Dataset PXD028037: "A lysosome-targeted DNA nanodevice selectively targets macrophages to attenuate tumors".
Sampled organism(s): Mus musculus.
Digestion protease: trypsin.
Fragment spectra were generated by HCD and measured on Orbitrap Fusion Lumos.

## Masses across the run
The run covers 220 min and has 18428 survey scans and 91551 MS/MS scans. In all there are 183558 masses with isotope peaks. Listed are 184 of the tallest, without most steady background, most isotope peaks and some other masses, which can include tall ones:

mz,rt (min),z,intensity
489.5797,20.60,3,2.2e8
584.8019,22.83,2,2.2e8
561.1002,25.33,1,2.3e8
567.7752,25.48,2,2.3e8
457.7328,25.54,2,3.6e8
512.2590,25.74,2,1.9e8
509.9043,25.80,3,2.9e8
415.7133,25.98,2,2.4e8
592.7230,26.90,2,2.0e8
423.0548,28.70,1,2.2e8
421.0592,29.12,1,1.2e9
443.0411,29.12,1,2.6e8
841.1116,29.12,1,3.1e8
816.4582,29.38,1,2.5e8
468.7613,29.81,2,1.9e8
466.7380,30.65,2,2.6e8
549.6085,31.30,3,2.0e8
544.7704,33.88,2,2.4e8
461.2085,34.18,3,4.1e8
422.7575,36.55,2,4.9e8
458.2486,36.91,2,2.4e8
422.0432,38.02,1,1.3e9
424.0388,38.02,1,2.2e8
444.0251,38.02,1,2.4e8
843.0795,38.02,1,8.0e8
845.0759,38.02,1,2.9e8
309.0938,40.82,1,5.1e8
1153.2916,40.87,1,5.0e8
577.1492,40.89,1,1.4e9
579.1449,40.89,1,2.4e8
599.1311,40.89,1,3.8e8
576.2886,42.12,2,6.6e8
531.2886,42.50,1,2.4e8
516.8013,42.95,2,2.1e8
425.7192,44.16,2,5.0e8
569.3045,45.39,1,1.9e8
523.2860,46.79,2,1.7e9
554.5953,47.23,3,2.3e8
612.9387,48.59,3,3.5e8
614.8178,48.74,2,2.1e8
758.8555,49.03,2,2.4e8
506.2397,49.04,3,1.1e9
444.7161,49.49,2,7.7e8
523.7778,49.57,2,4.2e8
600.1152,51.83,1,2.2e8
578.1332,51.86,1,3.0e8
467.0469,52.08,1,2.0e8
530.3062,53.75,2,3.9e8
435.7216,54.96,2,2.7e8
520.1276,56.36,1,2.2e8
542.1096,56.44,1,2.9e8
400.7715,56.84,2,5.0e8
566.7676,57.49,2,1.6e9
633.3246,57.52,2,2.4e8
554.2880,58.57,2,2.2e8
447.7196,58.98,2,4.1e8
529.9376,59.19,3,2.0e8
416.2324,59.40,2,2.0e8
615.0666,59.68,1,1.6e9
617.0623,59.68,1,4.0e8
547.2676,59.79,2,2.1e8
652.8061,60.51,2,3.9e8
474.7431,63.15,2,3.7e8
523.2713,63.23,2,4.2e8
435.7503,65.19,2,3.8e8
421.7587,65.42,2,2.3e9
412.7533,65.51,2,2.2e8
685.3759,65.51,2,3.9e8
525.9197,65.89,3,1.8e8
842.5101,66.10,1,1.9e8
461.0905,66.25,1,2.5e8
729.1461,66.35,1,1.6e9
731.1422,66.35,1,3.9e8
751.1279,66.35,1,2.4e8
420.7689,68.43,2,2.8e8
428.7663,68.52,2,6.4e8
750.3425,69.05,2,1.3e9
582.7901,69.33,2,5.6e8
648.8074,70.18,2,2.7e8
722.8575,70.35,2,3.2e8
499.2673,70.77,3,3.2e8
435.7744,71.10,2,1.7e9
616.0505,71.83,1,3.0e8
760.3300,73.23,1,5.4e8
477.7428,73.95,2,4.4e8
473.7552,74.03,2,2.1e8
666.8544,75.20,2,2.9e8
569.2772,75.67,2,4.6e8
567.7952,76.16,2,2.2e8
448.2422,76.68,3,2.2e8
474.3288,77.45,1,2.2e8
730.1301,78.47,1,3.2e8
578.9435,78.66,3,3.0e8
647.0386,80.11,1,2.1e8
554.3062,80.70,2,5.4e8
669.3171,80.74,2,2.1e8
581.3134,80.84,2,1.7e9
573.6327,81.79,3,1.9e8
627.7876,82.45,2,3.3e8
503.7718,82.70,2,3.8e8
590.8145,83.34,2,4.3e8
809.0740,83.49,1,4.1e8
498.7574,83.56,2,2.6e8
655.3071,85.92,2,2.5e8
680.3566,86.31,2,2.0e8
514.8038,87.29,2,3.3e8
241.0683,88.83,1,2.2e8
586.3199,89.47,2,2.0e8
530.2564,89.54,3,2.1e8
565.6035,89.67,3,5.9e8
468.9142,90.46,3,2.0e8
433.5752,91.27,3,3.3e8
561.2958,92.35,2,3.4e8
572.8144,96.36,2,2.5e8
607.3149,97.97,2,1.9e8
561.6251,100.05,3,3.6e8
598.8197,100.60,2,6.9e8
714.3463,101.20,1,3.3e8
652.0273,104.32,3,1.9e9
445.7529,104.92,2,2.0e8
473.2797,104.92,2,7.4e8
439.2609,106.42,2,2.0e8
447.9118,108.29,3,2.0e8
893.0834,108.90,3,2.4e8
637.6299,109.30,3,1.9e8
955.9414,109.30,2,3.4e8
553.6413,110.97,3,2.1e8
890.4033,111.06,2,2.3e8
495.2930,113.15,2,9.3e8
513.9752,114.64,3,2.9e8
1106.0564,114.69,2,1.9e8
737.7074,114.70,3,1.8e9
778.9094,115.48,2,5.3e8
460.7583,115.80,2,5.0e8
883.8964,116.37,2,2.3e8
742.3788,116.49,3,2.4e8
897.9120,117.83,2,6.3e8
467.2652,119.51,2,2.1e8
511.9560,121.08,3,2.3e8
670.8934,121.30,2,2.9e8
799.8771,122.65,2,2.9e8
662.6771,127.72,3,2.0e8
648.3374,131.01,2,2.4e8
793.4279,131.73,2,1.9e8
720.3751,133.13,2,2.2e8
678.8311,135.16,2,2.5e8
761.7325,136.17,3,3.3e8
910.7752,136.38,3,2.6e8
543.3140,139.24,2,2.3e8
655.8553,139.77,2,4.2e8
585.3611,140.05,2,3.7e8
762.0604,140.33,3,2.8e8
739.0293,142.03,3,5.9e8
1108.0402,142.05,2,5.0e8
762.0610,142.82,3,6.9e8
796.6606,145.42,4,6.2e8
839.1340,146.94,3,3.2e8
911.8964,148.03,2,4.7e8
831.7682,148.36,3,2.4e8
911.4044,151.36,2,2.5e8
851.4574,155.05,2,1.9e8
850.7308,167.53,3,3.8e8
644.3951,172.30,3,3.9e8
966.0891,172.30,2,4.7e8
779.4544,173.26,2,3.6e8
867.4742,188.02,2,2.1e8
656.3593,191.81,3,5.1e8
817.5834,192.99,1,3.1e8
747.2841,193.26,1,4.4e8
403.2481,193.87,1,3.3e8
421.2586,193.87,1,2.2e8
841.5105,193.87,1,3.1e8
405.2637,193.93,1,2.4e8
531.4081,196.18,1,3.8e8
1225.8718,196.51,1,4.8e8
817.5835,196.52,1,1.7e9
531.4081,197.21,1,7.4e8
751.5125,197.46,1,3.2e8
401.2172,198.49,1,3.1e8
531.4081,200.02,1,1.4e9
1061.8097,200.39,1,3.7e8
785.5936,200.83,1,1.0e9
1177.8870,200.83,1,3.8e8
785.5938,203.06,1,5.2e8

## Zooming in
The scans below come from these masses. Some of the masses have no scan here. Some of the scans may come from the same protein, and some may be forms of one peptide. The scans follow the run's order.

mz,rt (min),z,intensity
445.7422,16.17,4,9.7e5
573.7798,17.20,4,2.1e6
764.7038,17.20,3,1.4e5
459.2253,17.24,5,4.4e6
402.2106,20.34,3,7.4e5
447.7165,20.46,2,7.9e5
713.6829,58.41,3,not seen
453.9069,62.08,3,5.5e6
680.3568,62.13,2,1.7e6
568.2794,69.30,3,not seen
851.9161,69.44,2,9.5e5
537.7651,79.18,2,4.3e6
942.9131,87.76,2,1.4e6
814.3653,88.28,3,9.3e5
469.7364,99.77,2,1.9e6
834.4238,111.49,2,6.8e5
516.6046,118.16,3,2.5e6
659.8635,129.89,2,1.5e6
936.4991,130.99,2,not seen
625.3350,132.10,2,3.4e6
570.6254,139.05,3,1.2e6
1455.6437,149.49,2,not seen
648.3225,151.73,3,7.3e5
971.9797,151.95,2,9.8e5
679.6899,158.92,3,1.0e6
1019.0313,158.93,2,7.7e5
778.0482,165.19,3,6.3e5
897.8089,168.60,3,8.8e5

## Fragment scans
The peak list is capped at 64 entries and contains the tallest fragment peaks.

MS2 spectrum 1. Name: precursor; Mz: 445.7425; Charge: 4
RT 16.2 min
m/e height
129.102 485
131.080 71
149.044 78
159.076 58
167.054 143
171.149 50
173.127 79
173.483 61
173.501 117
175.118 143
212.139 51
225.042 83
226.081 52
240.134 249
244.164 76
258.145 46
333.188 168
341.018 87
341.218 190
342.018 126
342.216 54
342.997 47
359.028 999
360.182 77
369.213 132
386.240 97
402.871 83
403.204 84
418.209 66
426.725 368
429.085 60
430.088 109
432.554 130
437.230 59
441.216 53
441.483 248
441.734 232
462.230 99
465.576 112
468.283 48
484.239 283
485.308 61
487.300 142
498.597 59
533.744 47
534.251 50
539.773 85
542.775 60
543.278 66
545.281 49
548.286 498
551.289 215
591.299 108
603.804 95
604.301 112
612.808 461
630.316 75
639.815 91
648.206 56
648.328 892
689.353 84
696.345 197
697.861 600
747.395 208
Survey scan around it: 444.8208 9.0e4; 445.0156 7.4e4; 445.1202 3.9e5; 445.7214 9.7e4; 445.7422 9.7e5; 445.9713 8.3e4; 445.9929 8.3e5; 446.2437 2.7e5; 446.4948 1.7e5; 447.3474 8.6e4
First choice: KGTVVAEKDRPHEGTR
Reliability: 0.90
What each peak is: 175.118: y1; 333.188: y3; 462.230: y4; 696.345: y6; 426.725: y7 2+; 484.239: y8 2+; 548.286: y9 2+; 612.808: y10 2+; 648.328: y11 2+; 432.554: y11 3+; 697.861: y12 2+; 465.576: y12 3+; 747.395: y13 2+; 498.597: y13 3+; 551.289: y15 3+; 386.240: b4; 485.308: b5; 418.209: y7-NH3 2+; 539.773: y9-NH3 2+; 603.804: y10-H2O 2+; 604.301: y10-NH3 2+; 639.815: y11-NH3 2+; 689.353: y12-NH3 2+; 369.213: b4-NH3; 468.283: b5-NH3; 441.483: precursor-NH3 4+; 131.080: int. GT-CO; 159.076: int. GT; 240.134: int. EK-H2O; 258.145: int. EK; 441.734: precursor-NH3 4+ M+1

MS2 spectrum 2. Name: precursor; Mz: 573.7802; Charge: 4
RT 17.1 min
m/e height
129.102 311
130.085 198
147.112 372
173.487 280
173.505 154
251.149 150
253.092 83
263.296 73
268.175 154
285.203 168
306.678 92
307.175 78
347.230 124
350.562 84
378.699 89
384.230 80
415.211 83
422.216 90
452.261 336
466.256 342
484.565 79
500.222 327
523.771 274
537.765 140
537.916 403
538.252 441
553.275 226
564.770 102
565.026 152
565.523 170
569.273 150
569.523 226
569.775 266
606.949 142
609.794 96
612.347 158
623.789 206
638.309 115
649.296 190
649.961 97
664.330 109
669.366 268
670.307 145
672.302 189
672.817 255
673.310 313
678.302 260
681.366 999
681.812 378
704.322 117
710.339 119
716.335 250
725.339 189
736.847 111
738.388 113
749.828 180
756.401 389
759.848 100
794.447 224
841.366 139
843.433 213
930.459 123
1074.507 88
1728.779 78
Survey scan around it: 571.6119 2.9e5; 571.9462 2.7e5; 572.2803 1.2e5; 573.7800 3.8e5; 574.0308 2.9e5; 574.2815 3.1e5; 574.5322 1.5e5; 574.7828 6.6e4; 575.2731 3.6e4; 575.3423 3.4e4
First choice: KRPPSDIHDGDGSSSSGHQSLK
Reliability: 0.99
What each peak is: 147.112: y1; 347.230: y3; 612.347: y5; 306.678: y5 2+; 669.366: y6; 756.401: y7; 378.699: y7 2+; 843.433: y8; 422.216: y8 2+; 930.459: y9; 1074.507: y11; 537.765: y11 2+; 623.789: y13 2+; 749.828: y15 2+; 500.222: y15 3+; 537.916: y16 3+; 285.203: b2; 681.366: b6; 794.447: b7; 466.256: b8 2+; 523.771: b9 2+; 609.794: b11 2+; 638.309: b12 2+; 681.812: b13 2+; 725.339: b14 2+; 649.296: b19 3+; 678.302: b20 3+; 129.102: y1-H2O; 130.085: y1-NH3; 738.388: y7-H2O; 672.302: y14-H2O 2+; 268.175: b2-NH3; 664.330: b6-NH3; 672.817: b13-H2O 2+; 673.310: b13-NH3 2+; 716.335: b14-H2O 2+; 759.848: b15-H2O 2+; 569.273: precursor-H2O 4+; 569.523: precursor-NH3 4+; 251.149: int. IH; 253.092: int. HD; 538.252: y16 3+ M+1; 569.775: precursor-NH3 4+ M+1

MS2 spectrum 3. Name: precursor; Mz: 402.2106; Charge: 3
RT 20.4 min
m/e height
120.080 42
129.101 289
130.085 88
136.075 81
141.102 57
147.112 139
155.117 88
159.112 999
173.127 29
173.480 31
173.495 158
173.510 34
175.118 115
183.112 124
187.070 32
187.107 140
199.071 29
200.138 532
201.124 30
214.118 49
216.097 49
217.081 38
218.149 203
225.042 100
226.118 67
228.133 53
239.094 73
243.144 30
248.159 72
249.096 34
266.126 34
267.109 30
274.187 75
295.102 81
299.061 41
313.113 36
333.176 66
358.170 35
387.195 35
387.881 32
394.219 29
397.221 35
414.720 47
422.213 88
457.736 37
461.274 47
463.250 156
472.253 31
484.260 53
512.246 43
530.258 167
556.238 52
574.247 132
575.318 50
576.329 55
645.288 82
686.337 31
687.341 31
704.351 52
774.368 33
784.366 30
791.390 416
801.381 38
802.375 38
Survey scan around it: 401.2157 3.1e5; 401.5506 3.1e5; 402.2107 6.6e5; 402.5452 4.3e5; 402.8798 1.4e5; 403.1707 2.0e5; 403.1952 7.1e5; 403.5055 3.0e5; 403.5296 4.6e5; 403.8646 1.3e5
First choice: SVNISENKDAK
Reliability: 0.99
What each peak is: 147.112: y1; 218.149: y2; 333.176: y3; 461.274: y4; 575.318: y5; 704.351: y6; 791.390: y7; 187.107: b2; 129.101: y1-H2O; 130.085: y1-NH3; 200.138: y2-H2O; 201.124: y2-NH3; 686.337: y6-H2O; 687.341: y6-NH3; 774.368: y7-NH3; 387.195: y7-H2O 2+; 159.112: a2; 358.170: int. NKD

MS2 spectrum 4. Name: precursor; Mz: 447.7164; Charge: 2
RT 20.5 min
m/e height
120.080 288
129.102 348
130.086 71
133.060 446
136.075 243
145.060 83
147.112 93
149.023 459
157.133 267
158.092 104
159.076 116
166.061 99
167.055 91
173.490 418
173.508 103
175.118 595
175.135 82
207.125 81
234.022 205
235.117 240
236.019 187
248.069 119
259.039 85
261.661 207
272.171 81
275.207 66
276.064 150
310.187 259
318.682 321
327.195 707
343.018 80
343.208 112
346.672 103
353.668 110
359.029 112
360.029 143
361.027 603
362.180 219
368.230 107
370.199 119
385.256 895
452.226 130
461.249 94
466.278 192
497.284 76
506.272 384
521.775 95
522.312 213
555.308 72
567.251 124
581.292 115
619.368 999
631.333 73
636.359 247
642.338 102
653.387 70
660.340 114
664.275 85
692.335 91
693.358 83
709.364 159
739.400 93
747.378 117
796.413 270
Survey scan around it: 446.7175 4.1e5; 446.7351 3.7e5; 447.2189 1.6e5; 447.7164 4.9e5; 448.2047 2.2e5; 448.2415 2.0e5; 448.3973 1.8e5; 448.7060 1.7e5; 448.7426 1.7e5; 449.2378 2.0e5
First choice: DC(+57.02)PHPIR
Reliability: 0.90
What each peak is: 175.118: y1; 385.256: y3; 522.312: y4; 261.661: y4 2+; 619.368: y5; 310.187: y5 2+; 276.064: b2; 158.092: y1-NH3; 368.230: y3-NH3; 248.069: a2

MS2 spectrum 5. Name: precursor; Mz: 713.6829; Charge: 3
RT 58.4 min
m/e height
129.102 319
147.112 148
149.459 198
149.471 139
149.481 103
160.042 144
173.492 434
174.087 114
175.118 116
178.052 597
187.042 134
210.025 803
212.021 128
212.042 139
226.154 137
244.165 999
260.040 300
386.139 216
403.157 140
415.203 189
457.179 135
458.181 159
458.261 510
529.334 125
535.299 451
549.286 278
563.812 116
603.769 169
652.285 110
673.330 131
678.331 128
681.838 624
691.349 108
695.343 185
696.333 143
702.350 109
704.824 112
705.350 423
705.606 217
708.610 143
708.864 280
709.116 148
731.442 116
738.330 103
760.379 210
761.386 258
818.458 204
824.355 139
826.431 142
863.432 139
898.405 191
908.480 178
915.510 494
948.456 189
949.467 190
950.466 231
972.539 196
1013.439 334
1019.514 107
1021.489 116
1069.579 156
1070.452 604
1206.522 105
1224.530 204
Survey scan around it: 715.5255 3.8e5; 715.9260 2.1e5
First choice: NSGRPQEEDGPGPSTSSVIPK
Reliability: 0.99
What each peak is: 147.112: y1; 244.165: y2; 731.442: y7; 818.458: y8; 915.510: y9; 458.261: y9 2+; 972.539: y10; 1069.579: y11; 535.299: y11 2+; 563.812: y12 2+; 415.203: b4; 898.405: b8; 1013.439: b9; 1070.452: b10; 1224.530: b12; 948.456: b19 2+; 129.102: y1-H2O; 226.154: y2-H2O; 1206.522: b12-H2O; 603.769: b12-H2O 2+; 652.285: b13-H2O 2+; 174.087: a2

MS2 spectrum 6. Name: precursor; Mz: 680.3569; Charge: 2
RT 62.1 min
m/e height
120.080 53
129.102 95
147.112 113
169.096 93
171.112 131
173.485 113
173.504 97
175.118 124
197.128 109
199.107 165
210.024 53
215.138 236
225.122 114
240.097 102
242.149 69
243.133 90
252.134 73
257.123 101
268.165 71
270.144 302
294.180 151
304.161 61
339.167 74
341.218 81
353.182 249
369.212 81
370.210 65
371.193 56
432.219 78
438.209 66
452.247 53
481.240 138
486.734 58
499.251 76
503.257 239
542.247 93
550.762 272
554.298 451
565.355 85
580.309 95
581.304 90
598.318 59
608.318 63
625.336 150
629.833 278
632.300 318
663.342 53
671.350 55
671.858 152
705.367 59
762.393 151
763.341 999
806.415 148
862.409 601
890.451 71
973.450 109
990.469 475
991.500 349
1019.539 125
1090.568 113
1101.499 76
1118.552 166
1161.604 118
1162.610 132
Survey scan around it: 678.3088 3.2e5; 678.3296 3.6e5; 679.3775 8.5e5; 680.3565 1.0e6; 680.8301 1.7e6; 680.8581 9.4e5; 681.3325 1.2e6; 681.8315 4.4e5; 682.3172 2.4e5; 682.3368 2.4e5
First choice: TPAVTQHAPYFK
Reliability: 0.99
What each peak is: 147.112: y1; 294.180: y2; 554.298: y4; 625.336: y5; 762.393: y6; 890.451: y7; 991.500: y8; 1090.568: y9; 1161.604: y10; 581.304: y10 2+; 629.833: y11 2+; 199.107: b2; 270.144: b3; 369.212: b4; 598.318: b6; 806.415: b8; 129.102: y1-H2O; 252.134: b3-H2O; 452.247: b5-H2O; 580.309: b6-H2O; 171.112: a2; 242.149: a3; 341.218: a4; 671.350: precursor-H2O 2+; 268.165: int. PAV; 438.209: int. TQHA; 120.080: immonium F; 1162.610: y10 M+1

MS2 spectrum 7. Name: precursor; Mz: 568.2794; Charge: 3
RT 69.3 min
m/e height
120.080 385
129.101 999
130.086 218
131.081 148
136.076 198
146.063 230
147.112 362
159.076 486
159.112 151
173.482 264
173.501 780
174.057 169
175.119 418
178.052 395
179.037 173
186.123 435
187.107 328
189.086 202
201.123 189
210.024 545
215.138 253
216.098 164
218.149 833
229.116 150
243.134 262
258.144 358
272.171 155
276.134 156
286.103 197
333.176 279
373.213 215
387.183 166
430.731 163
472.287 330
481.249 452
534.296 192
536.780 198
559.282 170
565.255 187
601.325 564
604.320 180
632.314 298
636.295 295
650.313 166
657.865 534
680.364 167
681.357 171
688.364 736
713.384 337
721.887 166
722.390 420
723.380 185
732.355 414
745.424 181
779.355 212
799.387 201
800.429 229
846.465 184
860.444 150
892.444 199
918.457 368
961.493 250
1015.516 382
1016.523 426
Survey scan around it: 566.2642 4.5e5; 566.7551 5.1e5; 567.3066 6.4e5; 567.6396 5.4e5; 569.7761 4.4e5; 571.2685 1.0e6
First choice: VSQDGVSQDVSETVPR
Reliability: 0.99
What each peak is: 175.119: y1; 272.171: y2; 186.123: y3 2+; 472.287: y4; 601.325: y5; 688.364: y6; 559.282: y10 2+; 187.107: b2; 159.112: a2

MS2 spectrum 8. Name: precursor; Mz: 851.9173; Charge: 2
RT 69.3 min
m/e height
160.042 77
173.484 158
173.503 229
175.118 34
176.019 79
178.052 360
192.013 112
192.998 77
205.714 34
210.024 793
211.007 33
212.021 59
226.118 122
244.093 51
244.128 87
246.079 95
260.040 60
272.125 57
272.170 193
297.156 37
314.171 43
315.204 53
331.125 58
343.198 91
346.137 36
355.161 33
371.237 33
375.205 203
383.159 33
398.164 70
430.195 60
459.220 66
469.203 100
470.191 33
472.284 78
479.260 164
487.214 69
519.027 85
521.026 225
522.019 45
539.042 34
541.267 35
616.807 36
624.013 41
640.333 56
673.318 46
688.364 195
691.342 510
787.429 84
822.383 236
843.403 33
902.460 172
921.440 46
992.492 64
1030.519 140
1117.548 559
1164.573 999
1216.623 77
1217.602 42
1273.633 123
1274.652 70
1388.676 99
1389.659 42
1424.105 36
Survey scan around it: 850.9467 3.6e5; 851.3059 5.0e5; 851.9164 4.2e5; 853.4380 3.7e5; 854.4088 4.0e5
Same neutral mass as scan 7, at another charge and at about the same time. The peaks in common include scan 7's y1, y2, y4 and y6.
First choice: VSQDGVSQDVSETVPR
Reliability: 0.99
What each peak is: 175.118: y1; 272.170: y2; 371.237: y3; 472.284: y4; 688.364: y6; 787.429: y7; 902.460: y8; 1030.519: y9; 1117.548: y10; 1216.623: y11; 1273.633: y12; 1388.676: y13; 430.195: b4; 487.214: b5; 673.318: b7; 297.156: b3-H2O; 469.203: b5-H2O; 470.191: b5-NH3; 459.220: a5; 843.403: precursor-NH3 2+; 226.118: int. GVS-H2O; 244.128: int. GVS; 272.125: int. DGV; 331.125: int. SQD

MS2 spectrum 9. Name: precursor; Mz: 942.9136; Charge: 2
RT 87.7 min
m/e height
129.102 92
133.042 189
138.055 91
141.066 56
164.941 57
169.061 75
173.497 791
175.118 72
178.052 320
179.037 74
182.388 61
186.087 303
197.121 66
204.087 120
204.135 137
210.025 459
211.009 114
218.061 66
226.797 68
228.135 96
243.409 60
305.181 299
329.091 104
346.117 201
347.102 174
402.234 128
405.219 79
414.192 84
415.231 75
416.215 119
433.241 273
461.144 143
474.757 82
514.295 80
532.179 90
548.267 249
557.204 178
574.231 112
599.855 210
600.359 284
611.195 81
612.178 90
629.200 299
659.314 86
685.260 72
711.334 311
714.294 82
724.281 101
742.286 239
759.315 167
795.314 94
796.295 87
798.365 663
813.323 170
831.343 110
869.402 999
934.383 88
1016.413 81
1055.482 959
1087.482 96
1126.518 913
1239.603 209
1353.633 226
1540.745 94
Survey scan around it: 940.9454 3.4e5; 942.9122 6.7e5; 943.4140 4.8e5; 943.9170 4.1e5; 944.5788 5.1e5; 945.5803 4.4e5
First choice: GQC(+57.02)GENLAWASYDQTGK
Reliability: 0.99
What each peak is: 204.135: y2; 305.181: y3; 433.241: y4; 548.267: y5; 711.334: y6; 798.365: y7; 869.402: y8; 1055.482: y9; 1126.518: y10; 1239.603: y11; 1353.633: y12; 186.087: b2; 346.117: b3; 532.179: b5; 759.315: b7; 1016.413: b9; 1087.482: b10; 129.102: y1-H2O; 415.231: y4-H2O; 416.215: y4-NH3; 169.061: b2-NH3; 329.091: b3-NH3; 629.200: b6-NH3; 742.286: b7-NH3; 813.323: b8-NH3; 218.061: int. C(+57.02)G; 228.135: int. NL; 347.102: int. C(+57.02)GE; 461.144: int. C(+57.02)GEN; 133.042: immonium C(cam)

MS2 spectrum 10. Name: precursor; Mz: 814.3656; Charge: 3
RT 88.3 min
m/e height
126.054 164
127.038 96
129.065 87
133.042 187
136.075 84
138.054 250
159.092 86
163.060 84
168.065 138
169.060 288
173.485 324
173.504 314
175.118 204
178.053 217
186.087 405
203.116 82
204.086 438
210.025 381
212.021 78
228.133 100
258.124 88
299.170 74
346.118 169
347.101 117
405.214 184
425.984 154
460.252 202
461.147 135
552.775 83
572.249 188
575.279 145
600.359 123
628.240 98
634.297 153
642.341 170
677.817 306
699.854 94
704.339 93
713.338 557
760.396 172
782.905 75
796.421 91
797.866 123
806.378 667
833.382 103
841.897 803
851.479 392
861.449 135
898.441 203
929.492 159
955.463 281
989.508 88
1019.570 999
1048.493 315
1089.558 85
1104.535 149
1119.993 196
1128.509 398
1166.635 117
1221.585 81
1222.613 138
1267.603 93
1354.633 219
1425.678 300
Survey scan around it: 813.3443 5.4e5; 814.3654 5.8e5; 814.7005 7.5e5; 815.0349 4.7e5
Compared with scan 9, this peptide measures about 556.26 Da heavier. The peaks in common include scan 9's b2 and b3. Moved by the same mass: that scan's y2 to 760.396 (y7 here), y3 to 861.449 (y8 here), y4 to 989.508 (y9 here), y5 to 1104.535 (y10 here), y6 to 1267.603 (y11 here).
First choice: GQC(+57.02)GENLAWASYDQTGKDVADR
Reliability: 0.99
What each peak is: 175.118: y1; 460.252: y4; 575.279: y5; 760.396: y7; 861.449: y8; 989.508: y9; 1104.535: y10; 552.775: y10 2+; 1267.603: y11; 634.297: y11 2+; 1354.633: y12; 677.817: y12 2+; 1425.678: y13; 713.338: y13 2+; 806.378: y14 2+; 841.897: y15 2+; 898.441: y16 2+; 955.463: y17 2+; 1048.493: y19 2+; 1128.509: y20 2+; 186.087: b2; 346.118: b3; 704.339: y13-H2O 2+; 797.866: y14-NH3 2+; 833.382: y15-NH3 2+; 1119.993: y20-NH3 2+; 169.060: b2-NH3; 258.124: int. AW; 299.170: int. NLA; 347.101: int. C(+57.02)GE; 461.147: int. C(+57.02)GEN; 133.042: immonium C(cam); 136.075: immonium Y; 159.092: immonium W

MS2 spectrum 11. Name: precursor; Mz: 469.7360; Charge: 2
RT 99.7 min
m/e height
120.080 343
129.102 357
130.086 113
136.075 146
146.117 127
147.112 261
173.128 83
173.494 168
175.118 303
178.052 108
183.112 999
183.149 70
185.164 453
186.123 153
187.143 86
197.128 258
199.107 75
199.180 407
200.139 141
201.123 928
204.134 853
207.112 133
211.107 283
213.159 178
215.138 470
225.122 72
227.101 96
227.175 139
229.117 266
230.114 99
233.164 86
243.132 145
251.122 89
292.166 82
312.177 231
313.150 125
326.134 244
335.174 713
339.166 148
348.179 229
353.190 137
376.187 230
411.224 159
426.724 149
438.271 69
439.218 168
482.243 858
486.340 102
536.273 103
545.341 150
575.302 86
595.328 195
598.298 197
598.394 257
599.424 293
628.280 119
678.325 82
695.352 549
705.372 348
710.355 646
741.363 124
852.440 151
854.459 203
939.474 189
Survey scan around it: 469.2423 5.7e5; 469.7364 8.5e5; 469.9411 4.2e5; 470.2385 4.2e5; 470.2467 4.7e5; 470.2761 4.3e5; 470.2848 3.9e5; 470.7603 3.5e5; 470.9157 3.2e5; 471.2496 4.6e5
First choice: EVDLFMGK
Reliability: 0.99
What each peak is: 147.112: y1; 204.134: y2; 335.174: y3; 482.243: y4; 595.328: y5; 710.355: y6; 229.117: b2; 129.102: y1-H2O; 130.086: y1-NH3; 186.123: y2-H2O; 211.107: b2-H2O; 326.134: b3-H2O; 439.218: b4-H2O; 201.123: a2; 376.187: int. DLF; 120.080: immonium F

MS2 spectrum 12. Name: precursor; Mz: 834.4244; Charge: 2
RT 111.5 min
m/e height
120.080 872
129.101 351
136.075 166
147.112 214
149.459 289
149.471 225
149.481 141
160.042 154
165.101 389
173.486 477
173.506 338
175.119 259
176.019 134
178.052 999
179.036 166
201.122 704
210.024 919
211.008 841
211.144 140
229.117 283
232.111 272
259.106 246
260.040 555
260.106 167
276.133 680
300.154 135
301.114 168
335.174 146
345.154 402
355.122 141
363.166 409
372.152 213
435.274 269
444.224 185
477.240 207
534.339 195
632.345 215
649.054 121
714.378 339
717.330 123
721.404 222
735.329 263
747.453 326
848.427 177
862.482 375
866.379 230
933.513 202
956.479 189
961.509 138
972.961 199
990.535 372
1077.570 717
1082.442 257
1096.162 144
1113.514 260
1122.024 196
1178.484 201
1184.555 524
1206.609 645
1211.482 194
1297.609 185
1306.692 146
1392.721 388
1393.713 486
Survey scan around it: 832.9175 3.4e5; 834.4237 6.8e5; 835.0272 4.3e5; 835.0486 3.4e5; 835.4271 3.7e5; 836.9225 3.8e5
First choice: FQSVESGAN(+0.98)NVVFIR
Reliability: 0.95
What each peak is: 175.119: y1; 435.274: y3; 534.339: y4; 747.453: y6; 862.482: y7; 933.513: y8; 990.535: y9; 1077.570: y10; 1206.609: y11; 1392.721: y13; 276.133: b2; 363.166: b3; 735.329: b7; 259.106: b2-NH3; 345.154: b3-H2O; 444.224: b4-H2O; 335.174: a3; 301.114: int. AN(+0.98)N; 120.080: immonium F; 1393.713: y13 M+1

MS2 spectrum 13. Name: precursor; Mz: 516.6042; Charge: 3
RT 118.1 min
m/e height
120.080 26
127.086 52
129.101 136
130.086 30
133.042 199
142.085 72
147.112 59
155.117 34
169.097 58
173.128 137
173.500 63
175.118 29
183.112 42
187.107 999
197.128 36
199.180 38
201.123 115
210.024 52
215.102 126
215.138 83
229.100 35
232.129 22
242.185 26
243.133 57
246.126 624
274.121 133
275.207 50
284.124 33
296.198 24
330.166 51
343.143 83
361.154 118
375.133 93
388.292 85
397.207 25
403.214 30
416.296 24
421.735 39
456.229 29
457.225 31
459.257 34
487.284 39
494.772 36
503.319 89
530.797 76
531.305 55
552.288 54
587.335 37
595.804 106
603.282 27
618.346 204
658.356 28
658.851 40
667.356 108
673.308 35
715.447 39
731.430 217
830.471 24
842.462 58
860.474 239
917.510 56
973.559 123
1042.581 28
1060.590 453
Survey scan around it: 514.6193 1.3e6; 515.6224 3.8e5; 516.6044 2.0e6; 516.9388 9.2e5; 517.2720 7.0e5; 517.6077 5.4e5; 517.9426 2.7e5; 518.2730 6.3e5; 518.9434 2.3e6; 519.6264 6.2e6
First choice: DVC(+57.02)ISLEIDDLKK
Reliability: 0.99
What each peak is: 147.112: y1; 275.207: y2; 388.292: y3; 503.319: y4; 618.346: y5; 731.430: y6; 860.474: y7; 973.559: y8; 487.284: y8 2+; 1060.590: y9; 530.797: y9 2+; 587.335: y10 2+; 667.356: y11 2+; 215.102: b2; 375.133: b3; 129.101: y1-H2O; 130.086: y1-NH3; 842.462: y7-H2O; 421.735: y7-H2O 2+; 1042.581: y9-H2O; 658.356: y11-H2O 2+; 187.107: a2; 173.128: int. IS-CO; 183.112: int. IS-H2O; 201.123: int. IS; 215.138: int. LE-CO; 242.185: int. LK; 243.133: int. LE; 246.126: int. C(+57.02)I-CO; 274.121: int. C(+57.02)I; 330.166: int. SLE; 343.143: int. C(+57.02)IS-H2O; 361.154: int. C(+57.02)IS; 133.042: immonium C(cam)

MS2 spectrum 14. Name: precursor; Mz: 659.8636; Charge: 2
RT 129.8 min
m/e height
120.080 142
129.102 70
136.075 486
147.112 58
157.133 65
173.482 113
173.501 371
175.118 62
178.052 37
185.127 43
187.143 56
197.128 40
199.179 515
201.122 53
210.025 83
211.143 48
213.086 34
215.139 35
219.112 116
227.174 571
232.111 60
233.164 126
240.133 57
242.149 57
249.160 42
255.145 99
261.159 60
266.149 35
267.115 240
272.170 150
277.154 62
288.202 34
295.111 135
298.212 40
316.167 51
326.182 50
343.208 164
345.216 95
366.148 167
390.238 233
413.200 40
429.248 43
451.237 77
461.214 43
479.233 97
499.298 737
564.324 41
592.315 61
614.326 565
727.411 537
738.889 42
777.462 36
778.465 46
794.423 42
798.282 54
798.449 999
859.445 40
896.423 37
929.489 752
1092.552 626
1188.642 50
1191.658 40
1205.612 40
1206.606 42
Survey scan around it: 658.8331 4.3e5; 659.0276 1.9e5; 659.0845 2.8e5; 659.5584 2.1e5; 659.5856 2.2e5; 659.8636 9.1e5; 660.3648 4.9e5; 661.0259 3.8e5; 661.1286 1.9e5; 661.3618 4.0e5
First choice: LLYMAIDGVAPR
Reliability: 0.99
What each peak is: 175.118: y1; 272.170: y2; 343.208: y3; 499.298: y5; 614.326: y6; 727.411: y7; 798.449: y8; 929.489: y9; 1092.552: y10; 227.174: b2; 390.238: b3; 592.315: b5; 255.145: y2-NH3; 326.182: y3-NH3; 859.445: b8-H2O; 199.179: a2; 564.324: a5; 157.133: int. AI-CO; 185.127: int. AI; 249.160: int. LY-CO; 267.115: int. YM-CO; 277.154: int. LY; 295.111: int. YM; 316.167: int. MAI; 366.148: int. YMA; 479.233: int. LYMA; 136.075: immonium Y

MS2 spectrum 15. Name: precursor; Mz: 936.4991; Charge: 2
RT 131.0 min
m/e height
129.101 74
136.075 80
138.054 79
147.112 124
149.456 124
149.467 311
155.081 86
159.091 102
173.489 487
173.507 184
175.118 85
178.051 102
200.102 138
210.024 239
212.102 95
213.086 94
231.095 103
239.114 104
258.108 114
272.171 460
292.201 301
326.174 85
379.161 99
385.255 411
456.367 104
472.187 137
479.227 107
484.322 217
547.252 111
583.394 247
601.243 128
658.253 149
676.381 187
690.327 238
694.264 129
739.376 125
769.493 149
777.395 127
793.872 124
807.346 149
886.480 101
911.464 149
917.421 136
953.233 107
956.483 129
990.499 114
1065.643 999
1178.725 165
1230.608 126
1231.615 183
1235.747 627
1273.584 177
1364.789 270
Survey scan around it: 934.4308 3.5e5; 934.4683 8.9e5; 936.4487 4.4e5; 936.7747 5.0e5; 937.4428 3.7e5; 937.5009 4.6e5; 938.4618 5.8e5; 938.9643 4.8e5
First choice: TSSMTEGLQPASVVVLPR
Reliability: 0.98
What each peak is: 175.118: y1; 272.171: y2; 385.255: y3; 484.322: y4; 583.394: y5; 769.493: y7; 1065.643: y10; 1178.725: y11; 1235.747: y12; 1364.789: y13; 694.264: b7; 807.346: b8; 258.108: b3-H2O; 213.086: int. TE-H2O; 231.095: int. TE

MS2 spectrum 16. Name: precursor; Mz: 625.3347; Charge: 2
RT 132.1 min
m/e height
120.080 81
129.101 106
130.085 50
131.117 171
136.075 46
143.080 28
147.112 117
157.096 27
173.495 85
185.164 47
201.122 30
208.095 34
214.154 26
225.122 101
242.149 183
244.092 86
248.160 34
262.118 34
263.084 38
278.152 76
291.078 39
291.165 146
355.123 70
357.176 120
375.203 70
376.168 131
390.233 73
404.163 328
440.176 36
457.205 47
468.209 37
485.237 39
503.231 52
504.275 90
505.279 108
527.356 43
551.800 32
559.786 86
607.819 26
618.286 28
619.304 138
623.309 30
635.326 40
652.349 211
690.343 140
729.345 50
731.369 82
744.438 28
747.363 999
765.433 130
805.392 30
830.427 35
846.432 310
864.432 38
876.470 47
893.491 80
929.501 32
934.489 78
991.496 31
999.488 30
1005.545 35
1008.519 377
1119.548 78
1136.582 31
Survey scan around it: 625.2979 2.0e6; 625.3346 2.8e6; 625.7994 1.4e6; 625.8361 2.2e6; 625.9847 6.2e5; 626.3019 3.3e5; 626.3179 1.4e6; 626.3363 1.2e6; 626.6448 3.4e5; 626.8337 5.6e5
First choice: LQDQIFNLMK
Reliability: 0.99
What each peak is: 147.112: y1; 278.152: y2; 505.279: y4; 652.349: y5; 765.433: y6; 893.491: y7; 1008.519: y8; 1136.582: y9; 242.149: b2; 357.176: b3; 485.237: b4; 129.101: y1-H2O; 130.085: y1-NH3; 635.326: y5-NH3; 876.470: y7-NH3; 991.496: y8-NH3; 1119.548: y9-NH3; 559.786: y9-H2O 2+; 225.122: b2-NH3; 468.209: b4-NH3; 214.154: a2; 375.203: int. IFN; 120.080: immonium F

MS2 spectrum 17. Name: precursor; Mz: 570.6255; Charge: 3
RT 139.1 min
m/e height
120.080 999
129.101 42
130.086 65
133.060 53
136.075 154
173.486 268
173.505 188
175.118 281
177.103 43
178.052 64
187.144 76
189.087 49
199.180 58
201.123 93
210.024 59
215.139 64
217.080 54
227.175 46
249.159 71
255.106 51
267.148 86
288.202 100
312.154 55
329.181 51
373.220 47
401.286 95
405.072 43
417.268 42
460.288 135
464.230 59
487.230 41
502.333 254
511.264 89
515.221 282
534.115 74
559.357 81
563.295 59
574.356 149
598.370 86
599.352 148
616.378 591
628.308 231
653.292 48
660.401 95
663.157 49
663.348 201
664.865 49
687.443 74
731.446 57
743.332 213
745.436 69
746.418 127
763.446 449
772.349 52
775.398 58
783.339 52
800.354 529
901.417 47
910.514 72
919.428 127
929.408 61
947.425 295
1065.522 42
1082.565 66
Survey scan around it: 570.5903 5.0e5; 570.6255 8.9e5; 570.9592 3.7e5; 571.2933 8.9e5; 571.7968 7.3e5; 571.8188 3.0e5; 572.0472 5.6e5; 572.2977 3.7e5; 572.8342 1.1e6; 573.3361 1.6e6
First choice: NRDELN(+0.98)GFFNTLIR
Reliability: 0.99
What each peak is: 175.118: y1; 288.202: y2; 401.286: y3; 502.333: y4; 616.378: y5; 763.446: y6; 910.514: y7; 1082.565: y9; 515.221: b4; 628.308: b5; 743.332: b6; 800.354: b7; 947.425: b8; 598.370: y5-H2O; 599.352: y5-NH3; 745.436: y6-H2O; 746.418: y6-NH3; 373.220: y6-H2O 2+; 929.408: b8-H2O; 919.428: a8; 187.144: int. TL-CO; 199.180: int. LI-CO; 215.139: int. TL; 227.175: int. LI; 329.181: int. NTL; 120.080: immonium F

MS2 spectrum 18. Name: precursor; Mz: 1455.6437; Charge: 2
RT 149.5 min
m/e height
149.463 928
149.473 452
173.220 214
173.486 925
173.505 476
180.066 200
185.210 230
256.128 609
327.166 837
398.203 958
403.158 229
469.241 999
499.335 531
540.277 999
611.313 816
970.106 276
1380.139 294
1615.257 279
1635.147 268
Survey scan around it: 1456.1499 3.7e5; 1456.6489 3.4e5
First choice: (+42.01)-AAAAAAAAAAGDSDSWDADTFSMEDPVRK
Reliability: 0.90
What each peak is: 499.335: y4; 256.128: b3; 327.166: b4; 398.203: b5; 469.241: b6; 540.277: b7; 611.313: b8

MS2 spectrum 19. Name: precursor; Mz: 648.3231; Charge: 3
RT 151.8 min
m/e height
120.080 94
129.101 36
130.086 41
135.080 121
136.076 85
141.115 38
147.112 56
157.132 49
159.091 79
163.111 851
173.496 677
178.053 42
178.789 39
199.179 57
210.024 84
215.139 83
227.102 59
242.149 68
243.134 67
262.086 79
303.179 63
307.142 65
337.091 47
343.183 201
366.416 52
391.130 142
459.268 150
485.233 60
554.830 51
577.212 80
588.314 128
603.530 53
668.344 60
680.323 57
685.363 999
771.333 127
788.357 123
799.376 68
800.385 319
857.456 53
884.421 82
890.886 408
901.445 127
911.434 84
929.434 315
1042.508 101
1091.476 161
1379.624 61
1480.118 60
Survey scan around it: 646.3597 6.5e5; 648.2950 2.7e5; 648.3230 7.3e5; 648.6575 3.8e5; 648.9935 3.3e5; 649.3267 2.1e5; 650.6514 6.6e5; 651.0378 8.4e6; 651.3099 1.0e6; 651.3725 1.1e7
First choice: WASSLENLLEDPEGVQR
Reliability: 0.99
What each peak is: 303.179: y2; 459.268: y4; 588.314: y5; 685.363: y6; 343.183: y6 2+; 800.385: y7; 929.434: y8; 1042.508: y9; 788.357: b7; 901.445: b8; 668.344: y6-NH3; 911.434: y8-H2O; 771.333: b7-NH3; 884.421: b8-NH3; 215.139: int. LE-CO; 227.102: int. PE; 243.134: int. LE; 159.091: immonium W

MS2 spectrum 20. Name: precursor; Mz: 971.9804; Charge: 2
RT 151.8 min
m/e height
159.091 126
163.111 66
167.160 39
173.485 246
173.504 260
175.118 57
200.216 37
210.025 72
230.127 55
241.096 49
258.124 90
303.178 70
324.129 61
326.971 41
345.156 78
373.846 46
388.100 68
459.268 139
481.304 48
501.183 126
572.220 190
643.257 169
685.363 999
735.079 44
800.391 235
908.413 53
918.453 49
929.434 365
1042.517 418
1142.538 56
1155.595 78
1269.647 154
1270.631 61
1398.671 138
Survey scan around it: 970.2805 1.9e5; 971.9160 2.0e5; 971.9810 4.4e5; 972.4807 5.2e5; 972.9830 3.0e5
Same neutral mass as scan 19, in a different charge state and at about the same time. The peaks in common include scan 19's y2, y4, y6, y7, y8 and y9.
First choice: WASSLENLLEDPEGVQR
Reliability: 0.99
What each peak is: 175.118: y1; 303.178: y2; 459.268: y4; 685.363: y6; 800.391: y7; 929.434: y8; 1042.517: y9; 1155.595: y10; 1269.647: y11; 258.124: b2; 345.156: b3; 230.127: a2; 159.091: immonium W

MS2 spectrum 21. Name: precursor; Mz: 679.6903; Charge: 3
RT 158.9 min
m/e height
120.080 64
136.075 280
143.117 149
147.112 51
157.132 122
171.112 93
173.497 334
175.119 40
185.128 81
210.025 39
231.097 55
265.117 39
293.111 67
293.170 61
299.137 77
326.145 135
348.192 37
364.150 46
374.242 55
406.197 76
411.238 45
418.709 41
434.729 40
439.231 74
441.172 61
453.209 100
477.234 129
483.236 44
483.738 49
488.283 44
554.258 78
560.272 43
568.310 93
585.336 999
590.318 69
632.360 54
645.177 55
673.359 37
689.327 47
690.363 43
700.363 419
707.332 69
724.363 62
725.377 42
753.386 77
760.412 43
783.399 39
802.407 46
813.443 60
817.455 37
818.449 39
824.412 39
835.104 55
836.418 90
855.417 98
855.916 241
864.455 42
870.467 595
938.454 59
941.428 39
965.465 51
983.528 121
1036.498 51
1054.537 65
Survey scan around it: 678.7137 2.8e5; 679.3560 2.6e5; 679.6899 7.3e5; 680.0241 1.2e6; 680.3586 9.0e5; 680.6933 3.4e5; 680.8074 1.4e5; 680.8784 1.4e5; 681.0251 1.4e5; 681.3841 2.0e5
First choice: LAYELYTEALGIDPNNIK
Reliability: 0.99
What each peak is: 147.112: y1; 374.242: y3; 488.283: y4; 585.336: y5; 293.170: y5 2+; 700.363: y6; 813.443: y7; 870.467: y8; 724.363: y13 2+; 185.128: b2; 348.192: b3; 477.234: b4; 590.318: b5; 753.386: b6; 568.310: y5-NH3; 836.418: b7-H2O; 965.465: b8-H2O; 1036.498: b9-H2O; 157.132: a2; 143.117: int. LG-CO; 171.112: int. LG; 231.097: int. TE; 265.117: int. YT; 293.111: int. YE; 326.145: int. PNN; 364.150: int. AYE; 406.197: int. YEL; 439.231: int. PNNI; 441.172: int. DPNN; 136.075: immonium Y

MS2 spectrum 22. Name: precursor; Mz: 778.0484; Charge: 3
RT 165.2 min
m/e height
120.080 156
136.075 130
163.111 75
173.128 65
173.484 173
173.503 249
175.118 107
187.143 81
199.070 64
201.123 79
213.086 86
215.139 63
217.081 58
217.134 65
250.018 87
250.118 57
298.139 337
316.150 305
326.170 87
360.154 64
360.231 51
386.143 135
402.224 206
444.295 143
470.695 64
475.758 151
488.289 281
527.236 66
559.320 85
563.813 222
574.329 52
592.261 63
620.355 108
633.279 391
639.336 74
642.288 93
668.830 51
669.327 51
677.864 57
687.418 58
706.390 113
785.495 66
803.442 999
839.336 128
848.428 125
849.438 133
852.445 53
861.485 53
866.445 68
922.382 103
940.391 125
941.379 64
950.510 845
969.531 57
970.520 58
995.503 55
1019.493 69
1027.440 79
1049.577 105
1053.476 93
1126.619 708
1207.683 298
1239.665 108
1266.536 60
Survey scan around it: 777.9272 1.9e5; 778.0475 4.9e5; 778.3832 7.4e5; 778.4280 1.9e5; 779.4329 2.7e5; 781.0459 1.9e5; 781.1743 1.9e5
First choice: C(+39.99)HKDDTVTIETVFPFDVAVR
Reliability: 0.65
What each peak is: 175.118: y1; 444.295: y4; 559.320: y5; 706.390: y6; 803.442: y7; 402.224: y7 2+; 950.510: y8; 475.758: y8 2+; 1049.577: y9; 839.336: b7; 940.391: b8; 470.695: b8 2+; 1053.476: b9; 527.236: b9 2+; 642.288: b11 2+; 922.382: b8-H2O; 1266.536: b11-NH3; 633.279: b11-H2O 2+; 173.128: int. TV-CO; 187.143: int. TI-CO; 199.070: int. DT-H2O; 201.123: int. TV; 215.139: int. TI; 217.081: int. DT; 298.139: int. DTV-H2O; 316.150: int. DTV; 360.154: int. PFD; 120.080: immonium F

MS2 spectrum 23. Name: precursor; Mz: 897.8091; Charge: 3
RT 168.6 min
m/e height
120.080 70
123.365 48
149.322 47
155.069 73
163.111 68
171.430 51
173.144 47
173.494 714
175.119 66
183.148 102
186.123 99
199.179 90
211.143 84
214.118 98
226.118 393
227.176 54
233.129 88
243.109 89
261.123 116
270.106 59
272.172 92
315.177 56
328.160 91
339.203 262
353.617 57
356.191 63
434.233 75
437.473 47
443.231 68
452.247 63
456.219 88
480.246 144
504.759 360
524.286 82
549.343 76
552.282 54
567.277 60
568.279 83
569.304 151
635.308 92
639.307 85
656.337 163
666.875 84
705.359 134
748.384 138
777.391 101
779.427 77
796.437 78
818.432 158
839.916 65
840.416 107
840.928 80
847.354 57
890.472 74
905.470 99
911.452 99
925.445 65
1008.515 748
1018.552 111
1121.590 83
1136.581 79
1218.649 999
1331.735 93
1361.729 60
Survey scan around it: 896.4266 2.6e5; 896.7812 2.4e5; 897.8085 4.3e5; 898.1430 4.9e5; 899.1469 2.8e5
First choice: NVNQLSPDGPLPQLPLPYINSSATR
Reliability: 0.99
What each peak is: 175.119: y1; 434.233: y4; 635.308: y6; 748.384: y7; 911.452: y8; 1008.515: y9; 504.759: y9 2+; 1121.590: y10; 1218.649: y11; 1331.735: y12; 1018.552: y19 2+; 214.118: b2; 328.160: b3; 456.219: b4; 569.304: b5; 656.337: b6; 925.445: b9; 552.282: b5-NH3; 639.307: b6-NH3; 186.123: a2; 183.148: int. PL-CO; 211.143: int. PL; 226.118: int. PQ; 233.129: int. PY-CO; 243.109: int. NQ; 261.123: int. PY; 270.106: int. PDG; 339.203: int. LPQ; 356.191: int. NQL; 480.246: int. PDGPL; 549.343: int. PLPQL

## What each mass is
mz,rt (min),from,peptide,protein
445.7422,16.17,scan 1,KGTVVAEKDRPHEGTR,-
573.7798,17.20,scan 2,KRPPSDIHDGDGSSSSGHQSLK,Rgs10
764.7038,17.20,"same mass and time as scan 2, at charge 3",KRPPSDIHDGDGSSSSGHQSLK,Rgs10
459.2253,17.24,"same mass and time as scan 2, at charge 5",KRPPSDIHDGDGSSSSGHQSLK,Rgs10
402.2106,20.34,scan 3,SVNISENKDAK,Trappc8
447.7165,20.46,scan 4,DC(+57.02)PHPIR,Trappc11
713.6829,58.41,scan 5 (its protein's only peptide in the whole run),NSGRPQEEDGPGPSTSSVIPK,Selenos (rests on one peptide)
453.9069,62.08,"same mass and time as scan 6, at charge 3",TPAVTQHAPYFK,Prdx3
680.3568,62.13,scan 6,TPAVTQHAPYFK,Prdx3
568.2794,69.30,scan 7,VSQDGVSQDVSETVPR,Mtm1
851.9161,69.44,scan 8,VSQDGVSQDVSETVPR,Mtm1
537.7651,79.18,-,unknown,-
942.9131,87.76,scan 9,GQC(+57.02)GENLAWASYDQTGK,Glipr2
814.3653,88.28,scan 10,GQC(+57.02)GENLAWASYDQTGKDVADR,Glipr2
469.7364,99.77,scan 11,EVDLFMGK,Tbxas1
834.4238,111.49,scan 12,FQSVESGAN(+0.98)NVVFIR,Thumpd1
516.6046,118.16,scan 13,DVC(+57.02)ISLEIDDLKK,Eif3j1 (or a close relative)
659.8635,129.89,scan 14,LLYMAIDGVAPR,Xrn2
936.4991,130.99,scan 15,TSSMTEGLQPASVVVLPR,Dglucy
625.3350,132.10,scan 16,LQDQIFNLMK,Rgs10
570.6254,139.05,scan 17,NRDELN(+0.98)GFFNTLIR,Tbxas1
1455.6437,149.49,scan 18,(+42.01)-AAAAAAAAAAGDSDSWDADTFSMEDPVRK,Eif3j1 (or a close relative)
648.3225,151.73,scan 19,WASSLENLLEDPEGVQR,Rgs10
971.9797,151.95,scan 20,WASSLENLLEDPEGVQR,Rgs10
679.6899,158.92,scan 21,LAYELYTEALGIDPNNIK,Dnajc7
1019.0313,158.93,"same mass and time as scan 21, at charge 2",LAYELYTEALGIDPNNIK,Dnajc7
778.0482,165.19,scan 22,C(+39.99)HKDDTVTIETVFPFDVAVR (uncertain),"Trappc11, if the peptide is right"
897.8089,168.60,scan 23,NVNQLSPDGPLPQLPLPYINSSATR,Trappc8

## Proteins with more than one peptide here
- Scans 2, 16, 19 and 20: 3 peptides of Regulator of G-protein signaling 10 (Rgs10, Q9CQE5). These scans cover residues 12-33, 38-54 and 130-139 of its 181 residues.
- Scans 3 and 23: 2 peptides of Trafficking protein particle complex 8 (Trappc8, A0A286YCX6). These scans cover residues 652-676 and 1137-1147 of its 1437 residues.
- Scans 9 and 10: 2 peptides of Golgi-associated plant pathogenesis-related protein 1 (Glipr2, Q9CYL5). These scans cover residues 61-82 of its 154 residues.
- Scans 11 and 17: 2 peptides of Thromboxane-A synthase (Tbxas1, P36423). These scans cover residues 247-260 and 370-377 of its 533 residues.
- Scans 13 and 18: 2 peptides of Eukaryotic translation initiation factor 3 subunit J-A (Eif3j1, Q3UGC7). These scans cover residues 2-30 and 189-201 of its 261 residues. Each could also come from a close relative.